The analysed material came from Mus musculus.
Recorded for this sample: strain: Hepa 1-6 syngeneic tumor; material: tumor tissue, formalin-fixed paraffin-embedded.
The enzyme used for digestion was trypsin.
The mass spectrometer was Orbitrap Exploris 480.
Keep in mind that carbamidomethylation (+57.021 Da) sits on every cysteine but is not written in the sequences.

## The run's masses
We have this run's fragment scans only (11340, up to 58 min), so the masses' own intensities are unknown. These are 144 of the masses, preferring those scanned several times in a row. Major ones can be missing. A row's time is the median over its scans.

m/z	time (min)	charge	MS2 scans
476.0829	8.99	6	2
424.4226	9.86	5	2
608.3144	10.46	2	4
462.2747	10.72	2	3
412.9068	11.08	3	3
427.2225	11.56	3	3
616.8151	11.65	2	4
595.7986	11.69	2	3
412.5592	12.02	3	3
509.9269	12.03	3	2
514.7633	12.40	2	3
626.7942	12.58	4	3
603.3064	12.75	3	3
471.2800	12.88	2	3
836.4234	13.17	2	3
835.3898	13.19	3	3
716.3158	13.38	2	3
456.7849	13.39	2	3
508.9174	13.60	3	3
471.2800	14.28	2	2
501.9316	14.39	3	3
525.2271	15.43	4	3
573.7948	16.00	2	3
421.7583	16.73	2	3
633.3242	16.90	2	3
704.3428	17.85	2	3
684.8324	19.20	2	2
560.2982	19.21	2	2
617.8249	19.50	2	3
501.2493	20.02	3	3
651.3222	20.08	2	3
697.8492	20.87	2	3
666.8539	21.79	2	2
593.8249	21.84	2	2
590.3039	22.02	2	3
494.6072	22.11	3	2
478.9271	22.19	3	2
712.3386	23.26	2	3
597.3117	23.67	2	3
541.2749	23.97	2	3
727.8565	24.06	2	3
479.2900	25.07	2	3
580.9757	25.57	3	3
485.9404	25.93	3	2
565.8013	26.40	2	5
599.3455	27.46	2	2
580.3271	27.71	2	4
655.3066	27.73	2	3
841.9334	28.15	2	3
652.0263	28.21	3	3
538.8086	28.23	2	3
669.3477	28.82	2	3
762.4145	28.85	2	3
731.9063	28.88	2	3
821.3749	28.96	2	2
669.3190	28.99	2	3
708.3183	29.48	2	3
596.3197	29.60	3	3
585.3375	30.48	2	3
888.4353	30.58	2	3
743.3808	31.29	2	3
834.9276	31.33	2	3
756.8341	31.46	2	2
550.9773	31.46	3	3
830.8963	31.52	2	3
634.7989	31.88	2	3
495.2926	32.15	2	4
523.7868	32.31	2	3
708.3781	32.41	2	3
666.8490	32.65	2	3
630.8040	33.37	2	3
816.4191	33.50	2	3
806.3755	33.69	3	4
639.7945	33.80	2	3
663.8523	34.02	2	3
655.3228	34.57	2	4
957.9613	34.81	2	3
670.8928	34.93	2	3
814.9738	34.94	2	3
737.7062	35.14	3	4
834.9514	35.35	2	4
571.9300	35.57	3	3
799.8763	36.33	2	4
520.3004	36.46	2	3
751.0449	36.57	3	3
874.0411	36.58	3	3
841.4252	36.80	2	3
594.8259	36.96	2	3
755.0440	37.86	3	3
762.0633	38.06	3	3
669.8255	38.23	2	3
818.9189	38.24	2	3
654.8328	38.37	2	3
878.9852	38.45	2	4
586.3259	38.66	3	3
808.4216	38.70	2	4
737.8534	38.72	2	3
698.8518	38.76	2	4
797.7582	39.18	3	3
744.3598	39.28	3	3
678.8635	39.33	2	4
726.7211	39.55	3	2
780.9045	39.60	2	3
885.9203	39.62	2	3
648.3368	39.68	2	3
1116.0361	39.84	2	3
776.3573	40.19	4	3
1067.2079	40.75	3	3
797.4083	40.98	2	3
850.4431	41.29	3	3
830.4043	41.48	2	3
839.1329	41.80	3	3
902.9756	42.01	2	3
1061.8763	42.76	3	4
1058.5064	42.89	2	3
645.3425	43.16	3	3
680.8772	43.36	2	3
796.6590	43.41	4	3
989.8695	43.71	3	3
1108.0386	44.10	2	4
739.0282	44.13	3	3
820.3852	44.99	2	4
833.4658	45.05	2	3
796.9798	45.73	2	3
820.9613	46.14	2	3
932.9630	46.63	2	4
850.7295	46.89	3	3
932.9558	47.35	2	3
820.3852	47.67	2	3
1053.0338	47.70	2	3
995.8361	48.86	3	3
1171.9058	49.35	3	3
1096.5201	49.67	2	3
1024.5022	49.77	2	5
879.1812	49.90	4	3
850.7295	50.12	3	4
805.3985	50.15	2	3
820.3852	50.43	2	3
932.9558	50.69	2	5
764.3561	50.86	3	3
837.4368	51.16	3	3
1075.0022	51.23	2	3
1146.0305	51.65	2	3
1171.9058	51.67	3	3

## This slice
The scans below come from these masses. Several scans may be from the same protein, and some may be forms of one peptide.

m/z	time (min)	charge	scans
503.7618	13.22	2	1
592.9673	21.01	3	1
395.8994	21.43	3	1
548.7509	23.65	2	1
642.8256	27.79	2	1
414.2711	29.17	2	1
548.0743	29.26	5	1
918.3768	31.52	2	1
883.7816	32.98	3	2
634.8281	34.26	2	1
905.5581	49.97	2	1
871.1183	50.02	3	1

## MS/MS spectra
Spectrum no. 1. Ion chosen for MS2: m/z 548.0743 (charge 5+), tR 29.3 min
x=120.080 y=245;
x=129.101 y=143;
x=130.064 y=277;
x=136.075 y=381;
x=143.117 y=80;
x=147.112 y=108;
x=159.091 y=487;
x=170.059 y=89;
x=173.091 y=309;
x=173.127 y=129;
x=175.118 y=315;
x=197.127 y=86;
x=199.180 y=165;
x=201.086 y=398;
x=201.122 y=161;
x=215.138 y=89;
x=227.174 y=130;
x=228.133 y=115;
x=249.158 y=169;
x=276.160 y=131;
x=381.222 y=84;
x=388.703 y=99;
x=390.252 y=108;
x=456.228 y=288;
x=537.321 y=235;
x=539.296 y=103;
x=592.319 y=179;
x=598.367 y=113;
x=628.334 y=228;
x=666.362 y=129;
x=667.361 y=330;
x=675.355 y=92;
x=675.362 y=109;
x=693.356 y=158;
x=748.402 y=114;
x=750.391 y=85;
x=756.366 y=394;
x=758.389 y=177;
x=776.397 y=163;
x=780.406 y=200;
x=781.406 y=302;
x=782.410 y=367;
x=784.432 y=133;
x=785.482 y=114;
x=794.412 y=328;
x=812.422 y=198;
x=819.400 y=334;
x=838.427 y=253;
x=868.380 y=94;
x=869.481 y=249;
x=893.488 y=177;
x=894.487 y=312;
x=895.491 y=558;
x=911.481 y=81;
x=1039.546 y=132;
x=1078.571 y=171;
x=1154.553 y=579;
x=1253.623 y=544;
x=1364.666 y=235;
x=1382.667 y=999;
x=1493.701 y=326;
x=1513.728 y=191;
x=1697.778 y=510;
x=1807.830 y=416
What it could be:
1. EIRPNTTVQWEEVCRPWVSGHR (90%)
From: Coagulation factor XIII A chain (F13a1, Q8BH61)
What each peak is: 175.12 -> y1, 456.23 -> y4, 838.43 -> y7, 1154.55 -> y9, 1253.62 -> y10, 1382.67 -> y11, 1697.78 -> y13, 812.42 -> b7, 911.48 -> b8, 1039.55 -> b9, 1364.67 -> y11-H2O, 1493.70 -> y12-H2O, 1807.83 -> y14-H2O, 381.22 -> b3-H2O, 592.32 -> b5-H2O, 693.36 -> b6-H2O, 794.41 -> b7-H2O, 215.14 -> a2, 173.13 -> TV-CO internal, 201.12 -> TV internal, 228.13 -> VQ internal, 159.09 -> imm. W

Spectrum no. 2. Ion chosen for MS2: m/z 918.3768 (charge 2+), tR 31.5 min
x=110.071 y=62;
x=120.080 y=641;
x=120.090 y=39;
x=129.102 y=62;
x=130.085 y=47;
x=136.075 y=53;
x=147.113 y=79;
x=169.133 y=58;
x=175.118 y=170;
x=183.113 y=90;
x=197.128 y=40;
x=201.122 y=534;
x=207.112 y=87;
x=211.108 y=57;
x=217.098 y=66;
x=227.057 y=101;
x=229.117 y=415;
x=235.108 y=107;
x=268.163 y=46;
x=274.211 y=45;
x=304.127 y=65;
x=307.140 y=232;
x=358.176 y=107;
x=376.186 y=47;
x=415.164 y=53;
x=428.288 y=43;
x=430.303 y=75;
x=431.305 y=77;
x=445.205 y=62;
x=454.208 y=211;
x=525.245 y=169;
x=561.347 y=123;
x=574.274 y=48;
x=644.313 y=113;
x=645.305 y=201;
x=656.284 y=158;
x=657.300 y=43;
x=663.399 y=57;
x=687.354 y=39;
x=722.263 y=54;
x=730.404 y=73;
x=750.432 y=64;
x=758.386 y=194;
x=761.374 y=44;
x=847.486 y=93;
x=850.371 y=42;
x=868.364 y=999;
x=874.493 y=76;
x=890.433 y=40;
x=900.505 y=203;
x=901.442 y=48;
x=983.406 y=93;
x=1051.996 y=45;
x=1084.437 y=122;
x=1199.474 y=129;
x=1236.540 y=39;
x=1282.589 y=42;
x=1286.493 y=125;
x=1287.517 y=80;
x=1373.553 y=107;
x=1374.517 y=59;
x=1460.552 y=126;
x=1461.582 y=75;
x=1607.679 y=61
What it could be:
1. EVFSSSDTDPDMAFCK (99%)
From: Multifunctional procollagen lysine hydroxylase and glycosyltransferase LH3 (Plod3, Q9R0E1)
What each peak is: 147.11 -> y1, 307.14 -> y2, 454.21 -> y3, 525.25 -> y4, 656.28 -> y5, 868.36 -> y7, 983.41 -> y8, 1084.44 -> y9, 1199.47 -> y10, 1286.49 -> y11, 1460.55 -> y13, 229.12 -> b2, 376.19 -> b3, 129.10 -> y1-H2O, 130.09 -> y1-NH3, 722.26 -> y13-NH3^2+, 211.11 -> b2-H2O, 358.18 -> b3-H2O, 445.21 -> b4-H2O, 201.12 -> a2, 207.11 -> FS-CO internal, 217.10 -> FS-H2O internal, 235.11 -> FS internal, 415.16 -> PDMA internal, 120.08 -> imm. F

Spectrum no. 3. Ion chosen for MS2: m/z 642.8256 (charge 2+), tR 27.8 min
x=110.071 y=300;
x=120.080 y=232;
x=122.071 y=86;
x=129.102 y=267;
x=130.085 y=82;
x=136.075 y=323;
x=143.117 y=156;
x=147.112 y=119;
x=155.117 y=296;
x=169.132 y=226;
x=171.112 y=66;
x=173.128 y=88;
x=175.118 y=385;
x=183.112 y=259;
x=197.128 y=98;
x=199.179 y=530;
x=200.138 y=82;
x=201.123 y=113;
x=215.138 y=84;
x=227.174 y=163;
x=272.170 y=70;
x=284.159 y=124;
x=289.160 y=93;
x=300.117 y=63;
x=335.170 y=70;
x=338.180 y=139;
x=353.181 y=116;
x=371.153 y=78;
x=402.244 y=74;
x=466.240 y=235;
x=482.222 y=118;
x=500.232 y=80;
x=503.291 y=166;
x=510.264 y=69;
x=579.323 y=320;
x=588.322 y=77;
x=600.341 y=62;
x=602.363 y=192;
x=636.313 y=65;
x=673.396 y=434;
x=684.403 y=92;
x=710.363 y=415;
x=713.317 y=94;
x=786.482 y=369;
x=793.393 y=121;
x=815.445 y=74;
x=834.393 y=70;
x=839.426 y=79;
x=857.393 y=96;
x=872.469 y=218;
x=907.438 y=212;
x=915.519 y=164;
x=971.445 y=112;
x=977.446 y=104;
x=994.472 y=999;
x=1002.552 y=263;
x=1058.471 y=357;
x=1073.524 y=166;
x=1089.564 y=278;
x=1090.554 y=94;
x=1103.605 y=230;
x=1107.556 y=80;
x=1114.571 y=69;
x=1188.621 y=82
What it could be:
1. LLSNM[Oxidation]MLQYR (98%)
From: Proteasome subunit beta type-8 (Psmb8, P28063)
What each peak is: 175.12 -> y1, 338.18 -> y2, 466.24 -> y3, 579.32 -> y4, 710.36 -> y5, 857.39 -> y6, 971.45 -> y7, 1058.47 -> y8, 227.17 -> b2, 793.39 -> y6-CH4SO, 907.44 -> y7-CH4SO, 994.47 -> y8-CH4SO, 1107.56 -> y9-CH4SO, 199.18 -> a2, 136.08 -> imm. Y

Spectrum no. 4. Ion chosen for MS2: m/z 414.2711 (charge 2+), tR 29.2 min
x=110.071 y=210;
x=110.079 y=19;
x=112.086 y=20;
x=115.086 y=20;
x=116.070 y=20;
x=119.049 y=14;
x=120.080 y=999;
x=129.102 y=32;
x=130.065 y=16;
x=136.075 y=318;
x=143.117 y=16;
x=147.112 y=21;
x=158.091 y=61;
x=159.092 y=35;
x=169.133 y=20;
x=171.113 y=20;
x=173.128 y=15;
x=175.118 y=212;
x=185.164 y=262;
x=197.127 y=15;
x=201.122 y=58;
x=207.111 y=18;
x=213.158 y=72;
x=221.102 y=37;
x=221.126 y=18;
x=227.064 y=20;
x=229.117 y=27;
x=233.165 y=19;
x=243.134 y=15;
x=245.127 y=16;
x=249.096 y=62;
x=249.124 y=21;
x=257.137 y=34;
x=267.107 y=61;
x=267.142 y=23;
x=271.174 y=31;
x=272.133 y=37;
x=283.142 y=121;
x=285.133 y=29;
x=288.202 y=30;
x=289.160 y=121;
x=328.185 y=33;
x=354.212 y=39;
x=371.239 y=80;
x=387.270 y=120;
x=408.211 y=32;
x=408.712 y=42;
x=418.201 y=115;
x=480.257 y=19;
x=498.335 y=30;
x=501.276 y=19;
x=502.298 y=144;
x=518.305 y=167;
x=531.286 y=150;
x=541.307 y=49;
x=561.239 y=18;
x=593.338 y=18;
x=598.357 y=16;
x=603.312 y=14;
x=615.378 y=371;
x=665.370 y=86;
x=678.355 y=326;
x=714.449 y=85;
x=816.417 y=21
What it could be:
1. LVIDVIR (99%)
From: Structural maintenance of chromosomes protein 1A (Smc1a, Q9CU62)
What each peak is: 175.12 -> y1, 288.20 -> y2, 387.27 -> y3, 502.30 -> y4, 615.38 -> y5, 714.45 -> y6, 213.16 -> b2, 158.09 -> y1-NH3, 271.17 -> y2-NH3, 598.36 -> y5-NH3, 185.16 -> a2, 328.19 -> VID internal, 112.09 -> imm. R-NH3

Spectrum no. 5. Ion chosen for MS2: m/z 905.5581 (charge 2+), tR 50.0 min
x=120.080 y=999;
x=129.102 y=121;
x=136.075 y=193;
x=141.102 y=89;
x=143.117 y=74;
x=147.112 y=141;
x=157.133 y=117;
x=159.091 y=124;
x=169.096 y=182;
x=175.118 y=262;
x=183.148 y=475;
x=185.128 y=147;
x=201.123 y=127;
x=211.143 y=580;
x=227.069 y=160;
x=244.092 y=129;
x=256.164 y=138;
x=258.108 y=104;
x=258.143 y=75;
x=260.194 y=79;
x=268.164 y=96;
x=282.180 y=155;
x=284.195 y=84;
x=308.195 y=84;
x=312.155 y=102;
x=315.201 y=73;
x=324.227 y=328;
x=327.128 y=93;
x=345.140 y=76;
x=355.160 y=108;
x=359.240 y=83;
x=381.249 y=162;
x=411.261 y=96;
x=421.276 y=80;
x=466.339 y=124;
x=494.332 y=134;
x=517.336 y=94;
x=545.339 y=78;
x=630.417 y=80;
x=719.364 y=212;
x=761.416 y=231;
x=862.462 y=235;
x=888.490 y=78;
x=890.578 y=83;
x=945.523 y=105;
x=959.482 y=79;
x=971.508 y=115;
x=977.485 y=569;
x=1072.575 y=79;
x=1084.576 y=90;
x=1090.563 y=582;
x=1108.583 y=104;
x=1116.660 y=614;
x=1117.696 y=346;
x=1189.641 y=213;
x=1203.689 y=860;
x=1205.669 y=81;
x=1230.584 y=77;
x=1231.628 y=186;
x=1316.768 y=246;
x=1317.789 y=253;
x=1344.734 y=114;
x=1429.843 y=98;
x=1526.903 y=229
What it could be:
1. LGLPLLSPEFLLTGVLK (99%)
From: Mediator of DNA damage checkpoint protein 1 (Mdc1, Q5PSV9)
What each peak is: 147.11 -> y1, 260.19 -> y2, 517.34 -> y5, 630.42 -> y6, 890.58 -> y8, 1116.66 -> y10, 1203.69 -> y11, 1316.77 -> y12, 1429.84 -> y13, 1526.90 -> y14, 284.20 -> b3, 381.25 -> b4, 494.33 -> b5, 129.10 -> y1-H2O, 143.12 -> a2, 466.34 -> a5, 258.14 -> TGV internal, 268.16 -> GLP internal, 324.23 -> LPL internal, 411.26 -> PLLS internal, 120.08 -> imm. F

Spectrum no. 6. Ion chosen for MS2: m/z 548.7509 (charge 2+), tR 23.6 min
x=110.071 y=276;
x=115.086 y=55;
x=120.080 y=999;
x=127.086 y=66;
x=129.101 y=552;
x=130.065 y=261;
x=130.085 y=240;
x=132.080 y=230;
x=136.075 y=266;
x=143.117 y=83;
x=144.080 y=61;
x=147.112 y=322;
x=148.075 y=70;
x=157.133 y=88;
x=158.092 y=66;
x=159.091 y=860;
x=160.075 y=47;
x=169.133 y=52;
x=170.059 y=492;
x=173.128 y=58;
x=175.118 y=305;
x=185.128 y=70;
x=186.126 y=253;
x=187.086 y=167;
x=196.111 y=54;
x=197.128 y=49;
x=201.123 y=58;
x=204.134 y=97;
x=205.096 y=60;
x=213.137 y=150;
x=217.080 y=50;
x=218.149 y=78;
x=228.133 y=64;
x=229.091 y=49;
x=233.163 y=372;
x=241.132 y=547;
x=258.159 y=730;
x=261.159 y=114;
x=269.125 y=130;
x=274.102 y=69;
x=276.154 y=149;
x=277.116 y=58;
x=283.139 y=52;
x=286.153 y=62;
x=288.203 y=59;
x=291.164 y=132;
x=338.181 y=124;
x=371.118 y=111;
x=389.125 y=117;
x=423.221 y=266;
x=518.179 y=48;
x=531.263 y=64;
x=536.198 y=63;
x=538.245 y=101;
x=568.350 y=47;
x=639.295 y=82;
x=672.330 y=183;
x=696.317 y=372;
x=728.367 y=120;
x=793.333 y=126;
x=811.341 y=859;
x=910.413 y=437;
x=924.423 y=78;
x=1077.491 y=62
What it could be:
1. WVDGTDFEK (99%)
From: C-type lectin domain family 10 member A (Clec10a, P49300)
What each peak is: 147.11 -> y1, 276.15 -> y2, 423.22 -> y3, 538.25 -> y4, 639.30 -> y5, 696.32 -> y6, 811.34 -> y7, 910.41 -> y8, 286.15 -> b2, 129.10 -> y1-H2O, 130.09 -> y1-NH3, 793.33 -> y7-H2O, 258.16 -> a2, 217.08 -> TD internal, 274.10 -> DGT internal, 277.12 -> FE internal, 389.13 -> DGTD internal, 120.08 -> imm. F, 159.09 -> imm. W

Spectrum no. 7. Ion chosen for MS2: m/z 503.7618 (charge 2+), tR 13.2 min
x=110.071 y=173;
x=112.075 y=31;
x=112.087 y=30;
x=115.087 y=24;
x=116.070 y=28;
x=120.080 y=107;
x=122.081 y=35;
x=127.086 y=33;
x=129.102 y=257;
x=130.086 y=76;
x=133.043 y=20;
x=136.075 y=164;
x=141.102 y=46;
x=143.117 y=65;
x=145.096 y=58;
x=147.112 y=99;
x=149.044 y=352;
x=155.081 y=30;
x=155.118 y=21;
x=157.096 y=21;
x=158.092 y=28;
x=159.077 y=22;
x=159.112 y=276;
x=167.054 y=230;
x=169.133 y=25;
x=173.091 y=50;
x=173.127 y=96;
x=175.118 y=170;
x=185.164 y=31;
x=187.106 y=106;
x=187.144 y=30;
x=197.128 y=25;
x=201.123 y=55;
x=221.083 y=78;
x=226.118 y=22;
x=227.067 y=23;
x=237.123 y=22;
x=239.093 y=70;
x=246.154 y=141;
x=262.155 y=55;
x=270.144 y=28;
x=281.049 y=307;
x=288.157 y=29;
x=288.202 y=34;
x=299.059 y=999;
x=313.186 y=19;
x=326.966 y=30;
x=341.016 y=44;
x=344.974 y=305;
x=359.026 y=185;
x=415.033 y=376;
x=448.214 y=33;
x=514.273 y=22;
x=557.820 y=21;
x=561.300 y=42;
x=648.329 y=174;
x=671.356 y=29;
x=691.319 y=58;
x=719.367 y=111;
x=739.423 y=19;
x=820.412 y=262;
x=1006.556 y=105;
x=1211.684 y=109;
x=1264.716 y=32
What it could be:
1. SVTASLSDAR (99%)
From: Protein transport protein Sec24A (Sec24a, Q3U2P1)
What each peak is: 175.12 -> y1, 246.15 -> y2, 448.21 -> y4, 561.30 -> y5, 648.33 -> y6, 719.37 -> y7, 820.41 -> y8, 187.11 -> b2, 288.16 -> b3, 158.09 -> y1-NH3, 270.14 -> b3-H2O, 159.11 -> a2, 112.09 -> imm. R-NH3

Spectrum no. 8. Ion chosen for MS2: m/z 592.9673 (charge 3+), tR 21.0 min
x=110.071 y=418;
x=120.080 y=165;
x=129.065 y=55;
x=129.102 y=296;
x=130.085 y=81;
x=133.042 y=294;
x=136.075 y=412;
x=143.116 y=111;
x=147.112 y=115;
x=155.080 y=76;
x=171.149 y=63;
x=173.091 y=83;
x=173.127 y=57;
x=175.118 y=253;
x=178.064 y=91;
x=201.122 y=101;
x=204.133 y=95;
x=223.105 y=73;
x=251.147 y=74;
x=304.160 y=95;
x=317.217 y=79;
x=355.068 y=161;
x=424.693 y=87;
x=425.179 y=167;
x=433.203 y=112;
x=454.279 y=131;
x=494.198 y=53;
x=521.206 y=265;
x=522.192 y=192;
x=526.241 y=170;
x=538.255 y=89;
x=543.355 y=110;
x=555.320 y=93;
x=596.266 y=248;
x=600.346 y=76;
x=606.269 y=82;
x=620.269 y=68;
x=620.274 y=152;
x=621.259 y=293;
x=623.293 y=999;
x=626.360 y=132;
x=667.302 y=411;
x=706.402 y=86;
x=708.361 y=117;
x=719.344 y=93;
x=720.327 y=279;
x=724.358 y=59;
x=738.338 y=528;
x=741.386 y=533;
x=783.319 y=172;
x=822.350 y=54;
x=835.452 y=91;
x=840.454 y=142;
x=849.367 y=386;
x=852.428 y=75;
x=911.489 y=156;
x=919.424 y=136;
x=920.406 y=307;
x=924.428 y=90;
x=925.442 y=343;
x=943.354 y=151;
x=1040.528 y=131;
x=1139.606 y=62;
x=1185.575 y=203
What it could be:
1. QDGTHVVEAVDATHIGK (99%)
From: Coagulation factor XIII A chain (F13a1, Q8BH61)
What each peak is: 147.11 -> y1, 204.13 -> y2, 317.22 -> y3, 454.28 -> y4, 555.32 -> y5, 626.36 -> y6, 741.39 -> y7, 840.45 -> y8, 911.49 -> y9, 1040.53 -> y10, 1139.61 -> y11, 129.10 -> y1-H2O, 130.09 -> y1-NH3, 724.36 -> y7-NH3, 521.21 -> b5-H2O, 522.19 -> b5-NH3, 620.27 -> b6-H2O, 621.26 -> b6-NH3, 719.34 -> b7-H2O, 720.33 -> b7-NH3, 849.37 -> b8-NH3, 424.69 -> b8-H2O^2+, 919.42 -> b9-H2O, 920.41 -> b9-NH3, 425.18 -> DATH internal, 110.07 -> imm. H

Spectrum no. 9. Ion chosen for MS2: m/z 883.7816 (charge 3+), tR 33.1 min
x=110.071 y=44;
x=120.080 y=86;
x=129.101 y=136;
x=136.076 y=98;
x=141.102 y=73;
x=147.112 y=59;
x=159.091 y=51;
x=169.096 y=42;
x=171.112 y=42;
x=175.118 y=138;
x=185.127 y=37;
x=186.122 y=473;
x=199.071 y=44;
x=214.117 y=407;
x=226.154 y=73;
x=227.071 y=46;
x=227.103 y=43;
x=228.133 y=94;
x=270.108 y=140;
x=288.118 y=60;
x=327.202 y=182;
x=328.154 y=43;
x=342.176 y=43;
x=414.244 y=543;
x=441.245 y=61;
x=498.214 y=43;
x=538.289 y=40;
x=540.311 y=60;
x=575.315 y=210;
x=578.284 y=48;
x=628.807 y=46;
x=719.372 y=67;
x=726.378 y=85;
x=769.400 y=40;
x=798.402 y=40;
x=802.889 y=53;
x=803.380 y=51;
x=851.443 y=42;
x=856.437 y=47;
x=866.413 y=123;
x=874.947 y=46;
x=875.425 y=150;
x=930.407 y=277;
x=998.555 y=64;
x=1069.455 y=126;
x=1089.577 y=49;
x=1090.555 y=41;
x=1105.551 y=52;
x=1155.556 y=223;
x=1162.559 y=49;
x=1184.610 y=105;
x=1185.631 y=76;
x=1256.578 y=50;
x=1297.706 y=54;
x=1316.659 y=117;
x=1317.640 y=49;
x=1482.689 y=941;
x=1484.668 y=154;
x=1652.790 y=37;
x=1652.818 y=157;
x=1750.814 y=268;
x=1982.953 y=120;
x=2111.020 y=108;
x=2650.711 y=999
What it could be:
1. NVINVQTDLGIPETPKPSCGDPAAR (99%)
From: Receptor-type tyrosine-protein phosphatase C (Ptprc, P06800)
What each peak is: 175.12 -> y1, 414.24 -> y4, 930.41 -> y9, 1155.56 -> y11, 578.28 -> y11^2+, 628.81 -> y12^2+, 1482.69 -> y14, 798.40 -> y15^2+, 1652.82 -> y16, 214.12 -> b2, 327.20 -> b3, 441.25 -> b4, 540.31 -> b5, 874.95 -> y17-NH3^2+, 186.12 -> a2, 141.10 -> PA-CO internal, 169.10 -> PA internal, 171.11 -> LG internal, 226.15 -> PK internal, 227.10 -> PE internal, 228.13 -> IN internal, 270.11 -> GDP internal, 342.18 -> NVQ internal

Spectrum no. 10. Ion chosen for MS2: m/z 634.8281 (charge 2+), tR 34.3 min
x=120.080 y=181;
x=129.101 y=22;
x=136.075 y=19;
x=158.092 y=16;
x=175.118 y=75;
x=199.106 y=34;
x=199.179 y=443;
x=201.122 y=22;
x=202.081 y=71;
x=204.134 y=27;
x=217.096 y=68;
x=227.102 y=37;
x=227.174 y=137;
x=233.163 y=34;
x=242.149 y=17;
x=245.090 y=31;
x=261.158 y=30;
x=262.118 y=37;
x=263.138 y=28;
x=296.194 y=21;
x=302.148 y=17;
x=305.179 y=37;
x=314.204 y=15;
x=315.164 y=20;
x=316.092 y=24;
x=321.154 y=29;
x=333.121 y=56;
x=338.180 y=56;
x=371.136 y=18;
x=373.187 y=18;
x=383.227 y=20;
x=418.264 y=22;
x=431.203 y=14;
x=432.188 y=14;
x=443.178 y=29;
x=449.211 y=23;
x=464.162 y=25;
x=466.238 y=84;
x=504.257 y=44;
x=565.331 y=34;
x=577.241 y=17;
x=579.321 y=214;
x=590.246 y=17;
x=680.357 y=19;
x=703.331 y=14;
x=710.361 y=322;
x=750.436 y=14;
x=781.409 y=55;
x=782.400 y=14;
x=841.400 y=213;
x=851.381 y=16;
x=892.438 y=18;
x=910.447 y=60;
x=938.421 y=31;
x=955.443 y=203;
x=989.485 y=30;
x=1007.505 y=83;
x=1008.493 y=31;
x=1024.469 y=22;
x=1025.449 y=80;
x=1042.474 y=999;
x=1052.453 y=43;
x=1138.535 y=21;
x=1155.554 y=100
Relative to scan 3, this peptide measures about 16.00 Da lighter. The peaks in common include that scan's b2, y1, y2, y3, y4 and y5. Moved by the same mass: that scan's y6 to 841.40, y7 to 955.44, y8 to 1042.47.
What it could be:
1. LLSNMMLQYR (99%)
From: Proteasome subunit beta type-8 (Psmb8, P28063)
What each peak is: 175.12 -> y1, 338.18 -> y2, 466.24 -> y3, 579.32 -> y4, 710.36 -> y5, 841.40 -> y6, 955.44 -> y7, 1042.47 -> y8, 1155.55 -> y9, 227.17 -> b2, 314.20 -> b3, 158.09 -> y1-NH3, 321.15 -> y2-NH3, 449.21 -> y3-NH3, 938.42 -> y7-NH3, 1024.47 -> y8-H2O, 1025.45 -> y8-NH3, 1138.54 -> y9-NH3, 296.19 -> b3-H2O, 199.18 -> a2, 201.12 -> LS internal, 202.08 -> SN internal, 242.15 -> LQ internal, 315.16 -> LSN internal, 333.12 -> SNM internal, 373.19 -> MLQ internal, 464.16 -> SNMM internal, 136.08 -> imm. Y

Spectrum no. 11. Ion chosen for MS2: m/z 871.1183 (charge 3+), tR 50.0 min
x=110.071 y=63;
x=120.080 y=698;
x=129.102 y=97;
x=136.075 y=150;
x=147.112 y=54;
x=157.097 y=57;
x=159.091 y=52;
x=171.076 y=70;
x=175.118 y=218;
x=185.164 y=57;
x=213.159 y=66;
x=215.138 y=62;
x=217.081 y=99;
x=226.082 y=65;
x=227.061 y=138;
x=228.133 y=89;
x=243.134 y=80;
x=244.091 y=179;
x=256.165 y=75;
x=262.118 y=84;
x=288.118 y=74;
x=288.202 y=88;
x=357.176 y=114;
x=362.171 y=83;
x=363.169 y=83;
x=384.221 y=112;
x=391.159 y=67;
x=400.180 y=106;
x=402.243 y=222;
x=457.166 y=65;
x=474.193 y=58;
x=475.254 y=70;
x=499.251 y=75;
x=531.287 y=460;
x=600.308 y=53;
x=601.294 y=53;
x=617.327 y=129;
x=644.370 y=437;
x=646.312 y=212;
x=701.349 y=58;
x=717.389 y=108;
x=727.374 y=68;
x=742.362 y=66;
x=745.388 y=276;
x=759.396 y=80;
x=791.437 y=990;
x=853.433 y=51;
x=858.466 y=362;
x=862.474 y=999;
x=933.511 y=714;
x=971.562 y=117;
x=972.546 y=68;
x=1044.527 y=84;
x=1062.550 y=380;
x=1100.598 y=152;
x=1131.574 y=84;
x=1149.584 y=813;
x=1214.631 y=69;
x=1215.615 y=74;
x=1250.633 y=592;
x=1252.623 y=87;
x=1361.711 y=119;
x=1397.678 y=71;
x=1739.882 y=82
What it could be:
1. VGVQDFVLLENFTSEAAFIENLR (99%)
From: Unconventional myosin-Ic (Myo1c, Q9WTI7)
What each peak is: 175.12 -> y1, 288.20 -> y2, 402.24 -> y3, 531.29 -> y4, 644.37 -> y5, 791.44 -> y6, 862.47 -> y7, 933.51 -> y8, 1062.55 -> y9, 1149.58 -> y10, 1250.63 -> y11, 157.10 -> b2, 256.17 -> b3, 384.22 -> b4, 499.25 -> b5, 646.31 -> b6, 745.39 -> b7, 858.47 -> b8, 971.56 -> b9, 1100.60 -> b10, 1214.63 -> b11, 1361.71 -> b12, 1044.53 -> y9-H2O, 1131.57 -> y10-H2O, 727.37 -> b7-H2O, 129.10 -> a2, 717.39 -> a7, 185.16 -> VL-CO internal, 213.16 -> VL internal, 215.14 -> LE-CO internal, 217.08 -> SE internal, 228.13 -> VQ internal, 243.13 -> LE internal, 244.09 -> QD internal, 262.12 -> NF internal, 288.12 -> SEA internal, 357.18 -> LEN internal, 362.17 -> DFV internal, 391.16 -> QDF internal, 400.18 -> GVQD internal, 475.25 -> DFVL internal, 120.08 -> imm. F

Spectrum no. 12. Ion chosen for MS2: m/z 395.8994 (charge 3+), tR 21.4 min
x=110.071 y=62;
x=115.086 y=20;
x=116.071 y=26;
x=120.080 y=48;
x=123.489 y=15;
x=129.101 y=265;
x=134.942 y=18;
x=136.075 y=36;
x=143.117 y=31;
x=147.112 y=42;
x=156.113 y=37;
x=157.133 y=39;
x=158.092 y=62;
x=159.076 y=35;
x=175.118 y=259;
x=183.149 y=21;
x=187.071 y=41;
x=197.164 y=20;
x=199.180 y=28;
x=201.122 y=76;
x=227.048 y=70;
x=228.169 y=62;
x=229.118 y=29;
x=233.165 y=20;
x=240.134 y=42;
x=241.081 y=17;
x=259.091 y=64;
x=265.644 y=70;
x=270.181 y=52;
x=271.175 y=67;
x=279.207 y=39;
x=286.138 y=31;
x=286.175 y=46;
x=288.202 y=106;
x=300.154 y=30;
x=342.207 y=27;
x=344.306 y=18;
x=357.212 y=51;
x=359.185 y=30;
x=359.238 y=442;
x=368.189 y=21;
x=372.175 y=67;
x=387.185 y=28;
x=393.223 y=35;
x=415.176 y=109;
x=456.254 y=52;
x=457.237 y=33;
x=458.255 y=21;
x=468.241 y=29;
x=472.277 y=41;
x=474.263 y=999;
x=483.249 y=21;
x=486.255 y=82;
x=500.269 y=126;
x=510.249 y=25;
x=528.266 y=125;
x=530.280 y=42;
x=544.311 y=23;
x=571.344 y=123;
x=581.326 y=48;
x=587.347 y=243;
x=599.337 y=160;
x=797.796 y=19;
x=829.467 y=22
What it could be:
1. VKEEIIDAIR (98%)
From: Ena/VASP-like protein (Evl, P70429)
What each peak is: 175.12 -> y1, 288.20 -> y2, 359.24 -> y3, 474.26 -> y4, 587.35 -> y5, 829.47 -> y7, 228.17 -> b2, 357.21 -> b3, 486.26 -> b4, 599.34 -> b5, 158.09 -> y1-NH3, 271.18 -> y2-NH3, 456.25 -> y4-H2O, 457.24 -> y4-NH3, 342.21 -> y6-NH3^2+, 468.24 -> b4-H2O, 581.33 -> b5-H2O, 571.34 -> a5, 159.08 -> DA-CO internal, 187.07 -> DA internal, 201.12 -> ID-CO internal, 229.12 -> ID internal, 241.08 -> EE-H2O internal, 259.09 -> EE internal, 300.15 -> IDA internal, 372.18 -> EEI internal, 387.19 -> KEE internal, 500.27 -> KEEI internal

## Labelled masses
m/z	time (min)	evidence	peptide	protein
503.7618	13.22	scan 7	SVTASLSDAR	Sec24a
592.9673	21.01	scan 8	QDGTHVVEAVDATHIGK	F13a1
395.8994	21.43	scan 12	VKEEIIDAIR	Evl
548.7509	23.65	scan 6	WVDGTDFEK	Clec10a
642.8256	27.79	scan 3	LLSNM[Oxidation]MLQYR	Psmb8
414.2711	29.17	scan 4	LVIDVIR	Smc1a
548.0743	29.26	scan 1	EIRPNTTVQWEEVCRPWVSGHR	F13a1
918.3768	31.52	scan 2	EVFSSSDTDPDMAFCK	Plod3
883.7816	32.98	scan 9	NVINVQTDLGIPETPKPSCGDPAAR	Ptprc
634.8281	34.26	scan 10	LLSNMMLQYR	Psmb8
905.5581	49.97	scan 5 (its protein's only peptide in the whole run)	LGLPLLSPEFLLTGVLK	Mdc1 (rests on one peptide)
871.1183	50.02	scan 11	VGVQDFVLLENFTSEAAFIENLR	Myo1c

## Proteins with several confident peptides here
- Scans 1 and 8: 2 peptides of Coagulation factor XIII A chain (F13a1, Q8BH61). These scans cover residues 447-463 and 683-704 of its 732 residues.